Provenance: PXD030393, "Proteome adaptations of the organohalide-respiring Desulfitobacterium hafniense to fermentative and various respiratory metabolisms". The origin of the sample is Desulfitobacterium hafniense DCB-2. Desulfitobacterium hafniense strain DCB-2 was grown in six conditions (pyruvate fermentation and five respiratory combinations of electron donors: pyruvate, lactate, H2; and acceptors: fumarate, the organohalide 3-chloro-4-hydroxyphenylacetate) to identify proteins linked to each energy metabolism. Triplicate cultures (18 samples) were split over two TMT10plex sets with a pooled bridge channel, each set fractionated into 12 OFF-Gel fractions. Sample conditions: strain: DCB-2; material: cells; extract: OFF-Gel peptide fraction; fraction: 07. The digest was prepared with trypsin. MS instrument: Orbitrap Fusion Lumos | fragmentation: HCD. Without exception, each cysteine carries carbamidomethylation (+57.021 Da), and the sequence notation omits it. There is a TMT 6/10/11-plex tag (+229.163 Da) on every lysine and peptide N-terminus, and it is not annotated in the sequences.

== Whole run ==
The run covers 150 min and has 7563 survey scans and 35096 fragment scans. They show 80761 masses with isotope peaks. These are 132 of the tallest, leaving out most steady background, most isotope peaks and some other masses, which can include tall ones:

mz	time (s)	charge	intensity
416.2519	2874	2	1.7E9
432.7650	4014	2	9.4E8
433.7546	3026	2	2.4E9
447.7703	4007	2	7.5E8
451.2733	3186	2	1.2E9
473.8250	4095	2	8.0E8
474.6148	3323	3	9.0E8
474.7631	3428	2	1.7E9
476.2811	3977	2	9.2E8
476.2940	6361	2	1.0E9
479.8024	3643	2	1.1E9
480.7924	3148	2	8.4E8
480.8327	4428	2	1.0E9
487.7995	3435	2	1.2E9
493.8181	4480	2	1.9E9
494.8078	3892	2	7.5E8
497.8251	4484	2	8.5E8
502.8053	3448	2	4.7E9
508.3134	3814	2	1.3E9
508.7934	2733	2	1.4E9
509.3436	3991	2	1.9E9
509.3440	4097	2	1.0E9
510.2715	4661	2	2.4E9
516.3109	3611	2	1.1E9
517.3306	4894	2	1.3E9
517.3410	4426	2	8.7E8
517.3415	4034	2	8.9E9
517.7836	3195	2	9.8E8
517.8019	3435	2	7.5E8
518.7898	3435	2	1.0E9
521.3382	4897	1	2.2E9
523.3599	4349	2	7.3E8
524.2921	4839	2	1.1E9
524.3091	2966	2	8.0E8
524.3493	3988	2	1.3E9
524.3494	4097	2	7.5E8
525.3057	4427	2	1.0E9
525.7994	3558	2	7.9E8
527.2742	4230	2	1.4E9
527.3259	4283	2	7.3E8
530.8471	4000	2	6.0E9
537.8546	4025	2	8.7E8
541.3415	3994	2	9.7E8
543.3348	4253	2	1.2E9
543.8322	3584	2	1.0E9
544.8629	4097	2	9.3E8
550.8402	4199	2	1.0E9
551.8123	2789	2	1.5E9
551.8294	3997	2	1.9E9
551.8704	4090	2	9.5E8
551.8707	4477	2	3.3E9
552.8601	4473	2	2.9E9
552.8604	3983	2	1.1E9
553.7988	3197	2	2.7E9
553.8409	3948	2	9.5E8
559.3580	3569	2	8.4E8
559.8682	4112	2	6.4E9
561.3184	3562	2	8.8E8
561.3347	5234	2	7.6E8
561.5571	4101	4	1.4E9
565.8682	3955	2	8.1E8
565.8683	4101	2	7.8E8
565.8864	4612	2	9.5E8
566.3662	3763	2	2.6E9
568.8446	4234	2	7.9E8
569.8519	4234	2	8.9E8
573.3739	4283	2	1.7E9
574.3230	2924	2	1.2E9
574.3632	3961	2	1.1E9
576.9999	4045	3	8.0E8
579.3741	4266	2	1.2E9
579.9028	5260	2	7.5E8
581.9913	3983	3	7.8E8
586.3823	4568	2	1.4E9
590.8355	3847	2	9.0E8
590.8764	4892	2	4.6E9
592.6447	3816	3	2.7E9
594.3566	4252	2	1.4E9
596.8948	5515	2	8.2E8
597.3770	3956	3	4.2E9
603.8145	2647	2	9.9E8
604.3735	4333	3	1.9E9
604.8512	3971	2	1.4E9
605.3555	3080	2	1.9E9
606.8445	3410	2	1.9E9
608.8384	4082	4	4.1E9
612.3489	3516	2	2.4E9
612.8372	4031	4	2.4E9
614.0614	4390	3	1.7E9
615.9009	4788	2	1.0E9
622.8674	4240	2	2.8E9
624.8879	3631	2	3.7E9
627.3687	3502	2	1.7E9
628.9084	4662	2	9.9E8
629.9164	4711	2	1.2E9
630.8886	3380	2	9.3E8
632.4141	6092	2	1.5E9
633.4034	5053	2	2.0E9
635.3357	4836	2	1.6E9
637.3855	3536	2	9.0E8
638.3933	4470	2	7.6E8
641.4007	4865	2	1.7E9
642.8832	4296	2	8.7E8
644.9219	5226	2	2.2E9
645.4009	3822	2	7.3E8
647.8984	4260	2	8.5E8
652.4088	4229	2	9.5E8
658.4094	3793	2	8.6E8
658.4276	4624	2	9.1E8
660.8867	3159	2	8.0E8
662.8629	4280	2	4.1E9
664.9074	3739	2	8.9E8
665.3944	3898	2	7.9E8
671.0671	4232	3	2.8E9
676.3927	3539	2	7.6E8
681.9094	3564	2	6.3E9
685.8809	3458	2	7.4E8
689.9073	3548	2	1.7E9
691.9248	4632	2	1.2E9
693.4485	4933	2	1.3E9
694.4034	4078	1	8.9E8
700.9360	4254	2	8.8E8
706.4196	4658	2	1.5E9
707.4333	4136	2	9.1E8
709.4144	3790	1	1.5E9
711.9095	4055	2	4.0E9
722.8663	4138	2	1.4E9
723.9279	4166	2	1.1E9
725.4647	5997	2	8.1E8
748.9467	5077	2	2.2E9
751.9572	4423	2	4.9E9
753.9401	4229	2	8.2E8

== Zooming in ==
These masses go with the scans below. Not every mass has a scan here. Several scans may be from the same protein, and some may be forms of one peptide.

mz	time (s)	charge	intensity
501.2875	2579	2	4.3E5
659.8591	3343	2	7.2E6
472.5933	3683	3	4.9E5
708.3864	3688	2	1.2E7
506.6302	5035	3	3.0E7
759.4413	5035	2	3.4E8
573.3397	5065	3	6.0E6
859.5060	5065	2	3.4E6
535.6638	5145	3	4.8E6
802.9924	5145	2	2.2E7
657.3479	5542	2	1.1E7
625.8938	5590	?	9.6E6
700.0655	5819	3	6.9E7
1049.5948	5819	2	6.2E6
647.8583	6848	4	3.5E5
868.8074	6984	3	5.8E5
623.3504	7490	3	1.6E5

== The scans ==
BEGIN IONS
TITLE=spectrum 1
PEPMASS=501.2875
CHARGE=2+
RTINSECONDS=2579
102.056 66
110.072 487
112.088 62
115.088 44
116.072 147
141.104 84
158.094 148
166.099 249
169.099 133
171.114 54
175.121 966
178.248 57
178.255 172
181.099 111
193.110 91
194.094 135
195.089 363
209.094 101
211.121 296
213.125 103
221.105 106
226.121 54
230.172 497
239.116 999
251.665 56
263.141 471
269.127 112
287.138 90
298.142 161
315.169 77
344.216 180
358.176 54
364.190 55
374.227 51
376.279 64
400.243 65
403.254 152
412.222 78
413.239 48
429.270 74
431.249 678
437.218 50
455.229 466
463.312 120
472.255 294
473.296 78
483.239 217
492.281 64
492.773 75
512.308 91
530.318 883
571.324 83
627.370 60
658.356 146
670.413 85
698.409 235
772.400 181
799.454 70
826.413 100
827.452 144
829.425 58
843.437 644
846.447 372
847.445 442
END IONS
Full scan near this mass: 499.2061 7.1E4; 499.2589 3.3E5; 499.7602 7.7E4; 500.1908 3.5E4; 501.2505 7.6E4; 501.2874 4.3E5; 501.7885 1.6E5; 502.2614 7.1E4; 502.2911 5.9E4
Labelled peaks: y1 +R (175.121), y4 +PAE (472.255), y5 +V (571.324), y6 +S (658.356), b1 +N (344.216), b2 +S (431.249), b3 +V (530.318), b4 +P (627.370), b5 +A (698.409), b6 +E (827.452), y1-NH3 (158.094), y2-NH3 (287.138), y3-NH3 (358.176), y4-NH3 (455.229), b2-H2O (413.239), b3-H2O (512.308), a2 (403.254), a5 (670.413), a6 (799.454), precursor-H2O++ (492.281), precursor-NH3++ (492.773), int(PAE) (298.142), E immonium (102.056), R-NH3 immonium (112.088), cleaved tag (230.172)
Candidate peptides:
  NSVPAER - firm
Protein: Dihydropteroate synthase DHPS (Dhaf_2792, B8FX97)

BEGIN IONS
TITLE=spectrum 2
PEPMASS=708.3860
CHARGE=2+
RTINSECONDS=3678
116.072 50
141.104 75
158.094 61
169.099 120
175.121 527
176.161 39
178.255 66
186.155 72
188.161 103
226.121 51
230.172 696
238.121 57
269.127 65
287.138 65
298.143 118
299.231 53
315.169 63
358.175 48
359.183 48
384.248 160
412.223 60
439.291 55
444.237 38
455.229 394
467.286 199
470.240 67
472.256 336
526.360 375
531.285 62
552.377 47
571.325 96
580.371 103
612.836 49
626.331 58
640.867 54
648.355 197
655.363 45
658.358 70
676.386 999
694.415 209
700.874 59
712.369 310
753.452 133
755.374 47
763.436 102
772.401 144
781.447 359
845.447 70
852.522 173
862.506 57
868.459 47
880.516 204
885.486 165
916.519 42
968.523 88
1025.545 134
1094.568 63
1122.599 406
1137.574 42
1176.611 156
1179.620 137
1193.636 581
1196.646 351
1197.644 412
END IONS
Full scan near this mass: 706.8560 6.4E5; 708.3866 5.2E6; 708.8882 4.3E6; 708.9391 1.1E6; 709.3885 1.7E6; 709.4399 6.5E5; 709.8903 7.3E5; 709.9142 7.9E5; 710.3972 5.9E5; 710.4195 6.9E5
Relative to scan 1, the neutral mass is about 414.20 Da heavier. The peaks in common include scan 1's y1, y4, y5 and y6. Shifted by that mass: that scan's b2 to 845.447 (b6 here).
Labelled peaks: y1 +R (175.121), y4 +PAE (472.256), y5 +V (571.325), y6 +S (658.358), y7 +N (772.401), y8 +I (885.486), b2 +PG (384.248), b3 +M(ox) (531.285), b6 +INS (845.447), y1-NH3 (158.094), y2-NH3 (287.138), y3-NH3 (358.175), y4-NH3 (455.229), y7-NH3 (755.374), y8-NH3 (868.459), y9-CH4SO (968.523), y10-CH4SO (1025.545), b3-CH4SO (467.286), b4-CH4SO (580.371), b5-CH4SO (694.415), b6-CH4SO (781.447), b7-CH4SO (880.516), a1 (299.231), precursor-CH4SO++ (676.386), int(PAE) (298.143), int(INS) (315.169), cleaved tag (230.172)
Candidate peptides:
  PGM(ox)INSVPAER - good
  P(ox)GMINSVPAER - speculative
Protein: Dihydropteroate synthase DHPS (Dhaf_2792, B8FX97)

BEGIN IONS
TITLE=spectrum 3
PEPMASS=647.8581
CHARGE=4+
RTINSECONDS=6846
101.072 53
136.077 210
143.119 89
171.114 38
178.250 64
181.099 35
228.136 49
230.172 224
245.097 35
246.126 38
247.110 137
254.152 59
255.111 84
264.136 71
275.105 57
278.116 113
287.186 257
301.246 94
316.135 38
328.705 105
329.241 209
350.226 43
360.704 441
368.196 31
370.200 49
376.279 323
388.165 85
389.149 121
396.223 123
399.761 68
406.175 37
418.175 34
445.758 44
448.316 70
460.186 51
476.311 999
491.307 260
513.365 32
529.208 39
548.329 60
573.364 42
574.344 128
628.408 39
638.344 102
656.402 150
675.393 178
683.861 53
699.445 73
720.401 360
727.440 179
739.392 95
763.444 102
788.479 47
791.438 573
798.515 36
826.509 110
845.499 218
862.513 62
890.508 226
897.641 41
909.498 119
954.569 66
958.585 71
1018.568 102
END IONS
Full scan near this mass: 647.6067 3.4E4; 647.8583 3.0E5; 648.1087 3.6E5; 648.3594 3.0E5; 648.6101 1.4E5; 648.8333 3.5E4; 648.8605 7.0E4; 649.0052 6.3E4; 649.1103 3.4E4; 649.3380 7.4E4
Labelled peaks: y1 +K (376.279), y2 +D (491.307), y3 +M(ox) (638.344), y4 +T (739.392), y4++ (370.200), y6 +GL (909.498), b1 +V (329.241), b2 +F (476.311), b3 +P (573.364), b4 +M(ox) (720.401), b5 +A (791.438), b6 +V (890.508), b7 +Q (1018.568), y3-CH4SO (574.344), y4-CH4SO (675.393), y5-CH4SO (788.479), y6-CH4SO (845.499), y7-CH4SO (958.585), b4-CH4SO (656.402), b5-CH4SO (727.440), b6-CH4SO (826.509), b7-CH4SO (954.569), a1 (301.246), a2 (448.316), a5 (763.444), a6 (862.513), int(AV-CO) (143.119), int(AV) (171.114), int(VQ) (228.136), int(PM(ox)) (245.097), int(YN) (278.116), int(PM(ox)A) (316.135), int(QYN) (406.175), Q immonium (101.072), Y immonium (136.077), cleaved tag (230.172)
Candidate peptides:
  VFPM(ox)AVQYNASLIGLTM(ox)DK - firm
Protein: Dihydropteroate synthase DHPS (Dhaf_2792, B8FX97)

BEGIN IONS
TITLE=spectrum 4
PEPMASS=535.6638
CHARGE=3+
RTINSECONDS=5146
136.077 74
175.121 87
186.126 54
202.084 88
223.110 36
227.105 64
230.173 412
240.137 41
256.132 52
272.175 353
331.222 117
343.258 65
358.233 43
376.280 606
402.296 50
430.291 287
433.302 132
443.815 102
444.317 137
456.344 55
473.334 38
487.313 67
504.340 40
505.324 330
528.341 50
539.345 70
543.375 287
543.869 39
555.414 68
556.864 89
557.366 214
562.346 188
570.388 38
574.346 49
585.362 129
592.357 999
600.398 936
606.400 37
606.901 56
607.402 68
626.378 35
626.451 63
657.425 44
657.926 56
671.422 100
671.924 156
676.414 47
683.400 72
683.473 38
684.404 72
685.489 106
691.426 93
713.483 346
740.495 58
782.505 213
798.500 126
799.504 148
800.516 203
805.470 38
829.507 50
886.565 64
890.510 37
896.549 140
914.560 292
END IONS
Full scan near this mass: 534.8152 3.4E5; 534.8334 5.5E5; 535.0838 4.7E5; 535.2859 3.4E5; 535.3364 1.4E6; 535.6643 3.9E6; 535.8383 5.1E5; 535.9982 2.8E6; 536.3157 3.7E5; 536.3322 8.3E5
Labelled peaks: y1 +K (376.280), y2 +Q(deam) (505.324), y3 +S (592.357), y4 +V (691.426), y5 +N (805.470), b1 +T (331.222), b2 +V (430.291), b3 +L (543.375), b4 +G (600.398), b5 +L (713.483), b6 +S (800.516), b7 +N (914.560), y2-H2O (487.313), y3-H2O (574.346), b6-H2O (782.505), b7-H2O (896.549), a2 (402.296), a5 (685.489), a7 (886.565), int(SN) (202.084), cleaved tag (230.173)
Candidate peptides:
  TVLGLSNVSQ(deam)K - firm
Protein: Dihydropteroate synthase DHPS (Dhaf_2792, B8FX97)

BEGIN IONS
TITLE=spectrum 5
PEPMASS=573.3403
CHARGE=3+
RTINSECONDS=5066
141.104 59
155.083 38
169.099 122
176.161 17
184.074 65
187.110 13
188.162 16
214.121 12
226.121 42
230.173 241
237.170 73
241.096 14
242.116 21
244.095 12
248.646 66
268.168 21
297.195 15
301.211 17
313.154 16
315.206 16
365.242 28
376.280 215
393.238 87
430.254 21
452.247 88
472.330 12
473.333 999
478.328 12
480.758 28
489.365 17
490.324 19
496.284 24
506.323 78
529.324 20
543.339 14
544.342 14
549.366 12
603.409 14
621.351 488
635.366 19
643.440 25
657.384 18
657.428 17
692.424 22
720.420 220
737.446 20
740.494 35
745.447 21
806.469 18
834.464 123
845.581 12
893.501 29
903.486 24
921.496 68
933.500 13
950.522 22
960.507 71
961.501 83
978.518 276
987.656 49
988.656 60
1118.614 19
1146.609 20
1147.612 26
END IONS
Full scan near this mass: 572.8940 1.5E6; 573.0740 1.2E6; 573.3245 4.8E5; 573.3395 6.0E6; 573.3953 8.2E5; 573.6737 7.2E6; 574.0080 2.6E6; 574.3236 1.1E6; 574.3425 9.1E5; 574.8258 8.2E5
Labelled peaks: y1 +K (376.280), y2 +P (473.333), y2++ (237.170), y4 +AV (643.440), y5 +P (740.494), b1 +Y (393.238), b2 +L (506.323), b3 +D (621.351), b4 +V (720.420), b5 +N (834.464), b6 +S (921.496), b7 +G (978.518), b9 +PA (1146.609), b6-H2O (903.486), b7-H2O (960.507), b7-NH3 (961.501), a1 (365.242), a2 (478.328), a4 (692.424), a5 (806.469), a6 (893.501), a7 (950.522), a9 (1118.614), int(PA-CO) (141.104), int(GP) (155.083), int(PA) (169.099), int(VN) (214.121), int(GPA) (226.121), int(SGP) (242.116), int(PAV) (268.168), int(SGPA) (313.154), cleaved tag (230.173), b9 isotope (1147.612)
Candidate peptides:
  YLDVNSGPAVPK - firm
Protein: Dihydropteroate synthase DHPS (Dhaf_2792, B8FX97)

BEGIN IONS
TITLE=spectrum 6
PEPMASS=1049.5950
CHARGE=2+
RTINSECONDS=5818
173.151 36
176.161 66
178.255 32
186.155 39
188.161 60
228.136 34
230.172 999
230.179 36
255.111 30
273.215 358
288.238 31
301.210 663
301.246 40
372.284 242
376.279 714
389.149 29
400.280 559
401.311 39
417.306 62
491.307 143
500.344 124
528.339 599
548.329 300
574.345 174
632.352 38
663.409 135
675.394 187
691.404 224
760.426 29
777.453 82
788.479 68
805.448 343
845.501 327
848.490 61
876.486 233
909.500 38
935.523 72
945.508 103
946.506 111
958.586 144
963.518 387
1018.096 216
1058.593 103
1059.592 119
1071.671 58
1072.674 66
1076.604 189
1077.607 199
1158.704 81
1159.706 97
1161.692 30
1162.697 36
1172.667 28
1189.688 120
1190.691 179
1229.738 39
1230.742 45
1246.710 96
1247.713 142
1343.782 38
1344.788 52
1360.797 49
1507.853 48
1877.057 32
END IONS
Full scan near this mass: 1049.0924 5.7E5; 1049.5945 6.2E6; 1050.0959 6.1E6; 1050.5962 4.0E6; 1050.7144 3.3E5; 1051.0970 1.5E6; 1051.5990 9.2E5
Against scan 3, this peptide measures about 490.23 Da lighter. Recurring here: that scan's y1, y2 and y6. Shifted by that mass: scan 3's b5 to 301.210 (b1 here), b6 to 400.280 (b2 here), b7 to 528.339 (b3 here).
Labelled peaks: y1 +K (376.279), y2 +D (491.307), y6 (909.500), b1 +A (301.210), b2 +V (400.280), b3 +Q (528.339), b4 +Y (691.404), b5 +N (805.448), b6 +A (876.486), b7 +S (963.518), b8 +L (1076.604), b9 +I (1189.688), b10 +G (1246.710), y3-CH4SO (574.345), y4-CH4SO (675.394), y5-CH4SO (788.479), y6-CH4SO (845.501), y7-CH4SO (958.586), y8-CH4SO (1071.671), y9-CH4SO (1158.704), y10-CH4SO (1229.738), y11-CH4SO (1343.782), b7-H2O (945.508), b8-H2O (1058.593), b9-NH3 (1172.667), a1 (273.215), a2 (372.284), a3 (500.344), a4 (663.409), a5 (777.453), a6 (848.490), a7 (935.523), a9 (1161.692), int(VQ) (228.136), cleaved tag (230.172), b7-H2O isotope (946.506), b8-H2O isotope (1059.592), y8-CH4SO isotope (1072.674), b8 isotope (1077.607), y9-CH4SO isotope (1159.706), a9 isotope (1162.697), y10-CH4SO isotope (1230.742), b10 isotope (1247.713), y11-CH4SO isotope (1344.788)
Candidate peptides:
  AVQYNASLIGLTM(ox)DK - firm
Protein: Dihydropteroate synthase DHPS (Dhaf_2792, B8FX97)

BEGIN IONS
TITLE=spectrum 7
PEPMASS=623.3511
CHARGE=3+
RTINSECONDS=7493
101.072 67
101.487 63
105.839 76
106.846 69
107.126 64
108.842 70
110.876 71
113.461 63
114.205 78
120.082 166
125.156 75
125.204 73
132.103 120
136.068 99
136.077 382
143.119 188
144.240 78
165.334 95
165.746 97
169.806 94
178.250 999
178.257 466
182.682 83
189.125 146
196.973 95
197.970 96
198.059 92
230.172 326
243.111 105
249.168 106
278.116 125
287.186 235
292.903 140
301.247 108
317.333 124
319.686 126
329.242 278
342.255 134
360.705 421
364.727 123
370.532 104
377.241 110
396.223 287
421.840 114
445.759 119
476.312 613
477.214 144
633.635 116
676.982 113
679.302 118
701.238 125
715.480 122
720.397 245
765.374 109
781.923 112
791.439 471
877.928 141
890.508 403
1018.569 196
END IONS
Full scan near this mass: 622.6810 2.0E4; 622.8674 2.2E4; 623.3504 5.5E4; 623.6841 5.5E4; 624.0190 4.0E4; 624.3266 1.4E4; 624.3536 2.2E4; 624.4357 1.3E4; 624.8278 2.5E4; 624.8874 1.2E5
Compared with scan 3, the neutral mass is about 720.37 Da lighter. The peaks in common include that scan's b1, b2, b4, b5, b6 and b7. Moved by the same mass: scan 3's y6 to 189.125 (y2 here).
Labelled peaks: y1 +L (132.103), y2 +G (189.125), b1 +V (329.242), b2 +F (476.312), b4 +PM(ox) (720.397), b5 +A (791.439), b6 +V (890.508), b7 +Q (1018.569), a1 (301.247), int(QYNA) (477.214), Q immonium (101.072), F immonium (120.082), Y immonium (136.077), cleaved tag (230.172)
Candidate peptides:
  VFPM(ox)AVQYNASLIGL - fair
  VFP(ox)MAVQYNASLIGL - speculative
Protein: Dihydropteroate synthase DHPS (Dhaf_2792, B8FX97)

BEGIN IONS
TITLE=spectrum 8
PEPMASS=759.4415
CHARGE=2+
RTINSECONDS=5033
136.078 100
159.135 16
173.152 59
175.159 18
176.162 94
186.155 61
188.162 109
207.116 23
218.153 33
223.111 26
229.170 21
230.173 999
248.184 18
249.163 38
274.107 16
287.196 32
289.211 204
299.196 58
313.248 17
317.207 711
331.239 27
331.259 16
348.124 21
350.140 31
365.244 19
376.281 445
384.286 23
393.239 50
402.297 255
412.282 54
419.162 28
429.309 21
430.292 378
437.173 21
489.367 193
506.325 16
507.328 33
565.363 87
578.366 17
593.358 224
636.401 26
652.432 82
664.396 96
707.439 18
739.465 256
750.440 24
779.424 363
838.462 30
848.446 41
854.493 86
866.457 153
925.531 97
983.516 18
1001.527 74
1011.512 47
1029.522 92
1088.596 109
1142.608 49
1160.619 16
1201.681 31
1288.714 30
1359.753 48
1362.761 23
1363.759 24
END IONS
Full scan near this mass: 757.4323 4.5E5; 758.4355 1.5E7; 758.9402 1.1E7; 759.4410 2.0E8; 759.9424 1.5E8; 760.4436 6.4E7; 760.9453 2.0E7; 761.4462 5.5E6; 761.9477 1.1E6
Labelled peaks: y1 +K (376.281), y2 +L (489.367), y3 +Y (652.432), y4 +S (739.465), y5 +D (854.493), y6 +A (925.531), y7 +Y (1088.596), y8 +I (1201.681), b1 +S (317.207), b2 +I (430.292), b3 +Y (593.358), b4 +A (664.396), b5 +D (779.424), b6 +S (866.457), b7 +Y (1029.522), b8 +L (1142.608), b2-H2O (412.282), b6-H2O (848.446), b7-H2O (1011.512), a1 (289.211), a2 (402.297), a3 (565.363), a4 (636.401), a6 (838.462), a7 (1001.527), precursor-H2O++ (750.440), int(ADS) (274.107), int(YAD) (350.140), int(YADS) (437.173), Y immonium (136.078), cleaved tag (230.173)
Candidate peptides:
  SIYADSYLK - firm
Protein: Dihydropteroate synthase DHPS (Dhaf_2792, B8FX97)

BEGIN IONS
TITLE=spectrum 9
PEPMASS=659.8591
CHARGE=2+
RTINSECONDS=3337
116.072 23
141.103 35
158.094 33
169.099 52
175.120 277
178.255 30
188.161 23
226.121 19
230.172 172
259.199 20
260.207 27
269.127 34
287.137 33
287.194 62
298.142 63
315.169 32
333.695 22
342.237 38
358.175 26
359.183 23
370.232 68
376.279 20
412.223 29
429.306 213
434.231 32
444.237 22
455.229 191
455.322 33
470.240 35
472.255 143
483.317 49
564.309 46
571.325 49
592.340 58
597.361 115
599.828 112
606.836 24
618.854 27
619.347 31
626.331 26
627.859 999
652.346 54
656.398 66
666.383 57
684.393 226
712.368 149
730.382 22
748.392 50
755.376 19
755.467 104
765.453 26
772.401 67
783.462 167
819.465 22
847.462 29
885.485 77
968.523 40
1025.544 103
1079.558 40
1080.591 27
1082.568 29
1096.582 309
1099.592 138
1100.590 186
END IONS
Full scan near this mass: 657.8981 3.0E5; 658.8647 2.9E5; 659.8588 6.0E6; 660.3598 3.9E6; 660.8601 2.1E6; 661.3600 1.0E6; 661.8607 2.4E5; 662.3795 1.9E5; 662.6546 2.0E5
Against scan 2, this peptide measures about 97.05 Da lighter. The peaks in common include that scan's y1, y4, y5, y7 and y8. Shifted by that mass: scan 2's b2 to 287.194 (b1 here), b3 to 434.231 (b2 here), b6 to 748.392 (b5 here).
Labelled peaks: y1 +R (175.120), y4 +PAE (472.255), y5 +V (571.325), y7 +NS (772.401), y8 +I (885.485), b1 +G (287.194), b2 +M(ox) (434.231), b5 +INS (748.392), b6 +V (847.462), y1-NH3 (158.094), y2-NH3 (287.137), y3-NH3 (358.175), y4-NH3 (455.229), y7-NH3 (755.376), y9-CH4SO (968.523), b2-CH4SO (370.232), b3-CH4SO (483.317), b4-CH4SO (597.361), b5-CH4SO (684.393), b5-H2O (730.382), b6-CH4SO (783.462), b9-CH4SO (1080.591), a1 (259.199), a6 (819.465), precursor-CH4SO++ (627.859), int(PAE) (298.142), int(INS) (315.169), cleaved tag (230.172)
Candidate peptides:
  GM(ox)INSVPAER - firm
Protein: Dihydropteroate synthase DHPS (Dhaf_2792, B8FX97)

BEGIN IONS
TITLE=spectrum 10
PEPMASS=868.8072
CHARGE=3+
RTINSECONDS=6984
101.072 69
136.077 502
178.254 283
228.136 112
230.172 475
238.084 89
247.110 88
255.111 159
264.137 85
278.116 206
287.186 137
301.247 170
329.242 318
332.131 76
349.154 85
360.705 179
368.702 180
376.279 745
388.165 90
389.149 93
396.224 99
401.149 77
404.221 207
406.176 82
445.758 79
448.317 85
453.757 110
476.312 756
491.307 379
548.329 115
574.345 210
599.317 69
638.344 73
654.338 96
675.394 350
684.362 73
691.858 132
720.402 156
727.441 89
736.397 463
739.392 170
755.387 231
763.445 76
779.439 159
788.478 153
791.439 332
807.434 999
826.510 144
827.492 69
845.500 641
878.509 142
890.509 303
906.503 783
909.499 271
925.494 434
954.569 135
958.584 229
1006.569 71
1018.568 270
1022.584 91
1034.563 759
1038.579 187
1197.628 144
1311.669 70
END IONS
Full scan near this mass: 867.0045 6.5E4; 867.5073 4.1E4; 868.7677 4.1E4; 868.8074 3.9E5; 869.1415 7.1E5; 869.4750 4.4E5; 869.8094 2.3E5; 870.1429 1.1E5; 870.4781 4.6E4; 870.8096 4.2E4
Relative to scan 3, the neutral mass is about 16.00 Da heavier. Shared peaks include scan 3's b1, b2, y1, y2, y3, y4 and y6. Shifted by that mass: that scan's b4 to 736.397, b5 to 807.434, b6 to 906.503, b7 to 1034.563.
Labelled peaks: y1 +K (376.279), y2 +D (491.307), y3 +M(ox) (638.344), y4 +T (739.392), y6 +GL (909.499), y7 +I (1022.584), b1 +V (329.242), b2 +F (476.312), b4 +PM(diox) (736.397), b5 +A (807.434), b6 +V (906.503), b7 +Q (1034.563), b8 +Y (1197.628), b9 +N (1311.669), y3-CH4SO (574.345), y4-CH4SO (675.394), y5-CH4SO (788.478), y6-CH4SO (845.500), y7-CH4SO (958.584), a1 (301.247), a2 (448.317), a5 (779.439), a6 (878.509), a7 (1006.569), int(VQ) (228.136), int(YN) (278.116), int(PM(diox)A) (332.131), int(YNA) (349.154), int(QYN) (406.176), Q immonium (101.072), Y immonium (136.077), cleaved tag (230.172)
Candidate peptides:
  VFPM(diox)AVQYNASLIGLTM(ox)DK - good
Protein: Dihydropteroate synthase DHPS (Dhaf_2792, B8FX97)

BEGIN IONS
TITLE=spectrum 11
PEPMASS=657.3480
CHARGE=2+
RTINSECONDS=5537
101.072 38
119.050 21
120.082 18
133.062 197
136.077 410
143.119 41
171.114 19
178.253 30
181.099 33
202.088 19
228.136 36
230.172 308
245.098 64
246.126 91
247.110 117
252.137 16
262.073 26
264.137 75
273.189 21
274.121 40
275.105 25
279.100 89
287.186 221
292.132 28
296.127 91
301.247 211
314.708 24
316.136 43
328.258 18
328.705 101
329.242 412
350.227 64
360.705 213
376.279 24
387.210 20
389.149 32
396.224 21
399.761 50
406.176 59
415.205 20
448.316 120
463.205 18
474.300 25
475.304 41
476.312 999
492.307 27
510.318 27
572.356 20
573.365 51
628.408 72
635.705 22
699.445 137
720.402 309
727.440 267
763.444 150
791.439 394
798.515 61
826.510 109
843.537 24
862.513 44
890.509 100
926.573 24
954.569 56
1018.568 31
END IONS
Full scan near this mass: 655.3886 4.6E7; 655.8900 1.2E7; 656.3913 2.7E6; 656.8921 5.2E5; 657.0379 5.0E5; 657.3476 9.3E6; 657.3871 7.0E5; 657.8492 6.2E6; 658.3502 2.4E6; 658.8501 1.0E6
Compared with scan 3, this peptide measures about 1274.72 Da lighter. Recurring here: that scan's b1, b2, b3, b4, b5, b6 and b7.
Labelled peaks: y1 +N (133.062), y2 +Y (296.127), b1 +V (329.242), b2 +F (476.312), b3 +P (573.365), b4 +M(ox) (720.402), b5 +A (791.439), b6 +V (890.509), b7 +Q (1018.568), y2-NH3 (279.100), y3-H2O (406.176), b5-CH4SO (727.440), b6-CH4SO (826.510), b7-CH4SO (954.569), a1 (301.247), a2 (448.316), a5 (763.444), a6 (862.513), int(AV-CO) (143.119), int(AV) (171.114), int(VQ) (228.136), int(PM(ox)) (245.098), int(QY-CO) (264.137), int(QY) (292.132), int(PM(ox)A) (316.136), int(PM(ox)AV) (415.205), int(FPM(ox)A) (463.205), Q immonium (101.072), F immonium (120.082), Y immonium (136.077), cleaved tag (230.172)
Candidate peptides:
  VFPM(ox)AVQYN - firm
Protein: Dihydropteroate synthase DHPS (Dhaf_2792, B8FX97)

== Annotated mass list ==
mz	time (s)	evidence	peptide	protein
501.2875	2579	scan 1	NSVPAER	Dihydropteroate synthase DHPS (B8FX97)
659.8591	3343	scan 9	GM(ox)INSVPAER	Dihydropteroate synthase DHPS (B8FX97)
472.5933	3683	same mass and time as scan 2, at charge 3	PGM(ox)INSVPAER (site uncertain)	Dihydropteroate synthase DHPS (B8FX97)
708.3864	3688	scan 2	PGM(ox)INSVPAER (site uncertain)	Dihydropteroate synthase DHPS (B8FX97)
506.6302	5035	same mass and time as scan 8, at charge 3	SIYADSYLK	Dihydropteroate synthase DHPS (B8FX97)
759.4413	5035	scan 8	SIYADSYLK	Dihydropteroate synthase DHPS (B8FX97)
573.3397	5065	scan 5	YLDVNSGPAVPK	Dihydropteroate synthase DHPS (B8FX97)
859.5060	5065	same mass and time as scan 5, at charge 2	YLDVNSGPAVPK	Dihydropteroate synthase DHPS (B8FX97)
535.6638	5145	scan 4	TVLGLSNVSQ(deam)K	Dihydropteroate synthase DHPS (B8FX97)
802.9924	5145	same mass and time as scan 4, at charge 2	TVLGLSNVSQ(deam)K	Dihydropteroate synthase DHPS (B8FX97)
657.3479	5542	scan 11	VFPM(ox)AVQYN	Dihydropteroate synthase DHPS (B8FX97)
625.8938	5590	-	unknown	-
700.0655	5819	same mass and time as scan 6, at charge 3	AVQYNASLIGLTM(ox)DK	Dihydropteroate synthase DHPS (B8FX97)
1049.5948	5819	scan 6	AVQYNASLIGLTM(ox)DK	Dihydropteroate synthase DHPS (B8FX97)
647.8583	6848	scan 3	VFPM(ox)AVQYNASLIGLTM(ox)DK	Dihydropteroate synthase DHPS (B8FX97)
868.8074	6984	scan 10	VFPM(diox)AVQYNASLIGLTM(ox)DK	Dihydropteroate synthase DHPS (B8FX97)
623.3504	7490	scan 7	VFPM(ox)AVQYNASLIGL (site uncertain)	Dihydropteroate synthase DHPS (B8FX97)

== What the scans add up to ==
- Scans 1, 2, 3, 4, 5, 6, 7, 8, 9, 10 and 11: 10 peptides of Dihydropteroate synthase DHPS (Dhaf_2792, B8FX97). These scans cover residues 41-52, 94-104, 110-128, 195-205 and 251-259 of its 264 residues.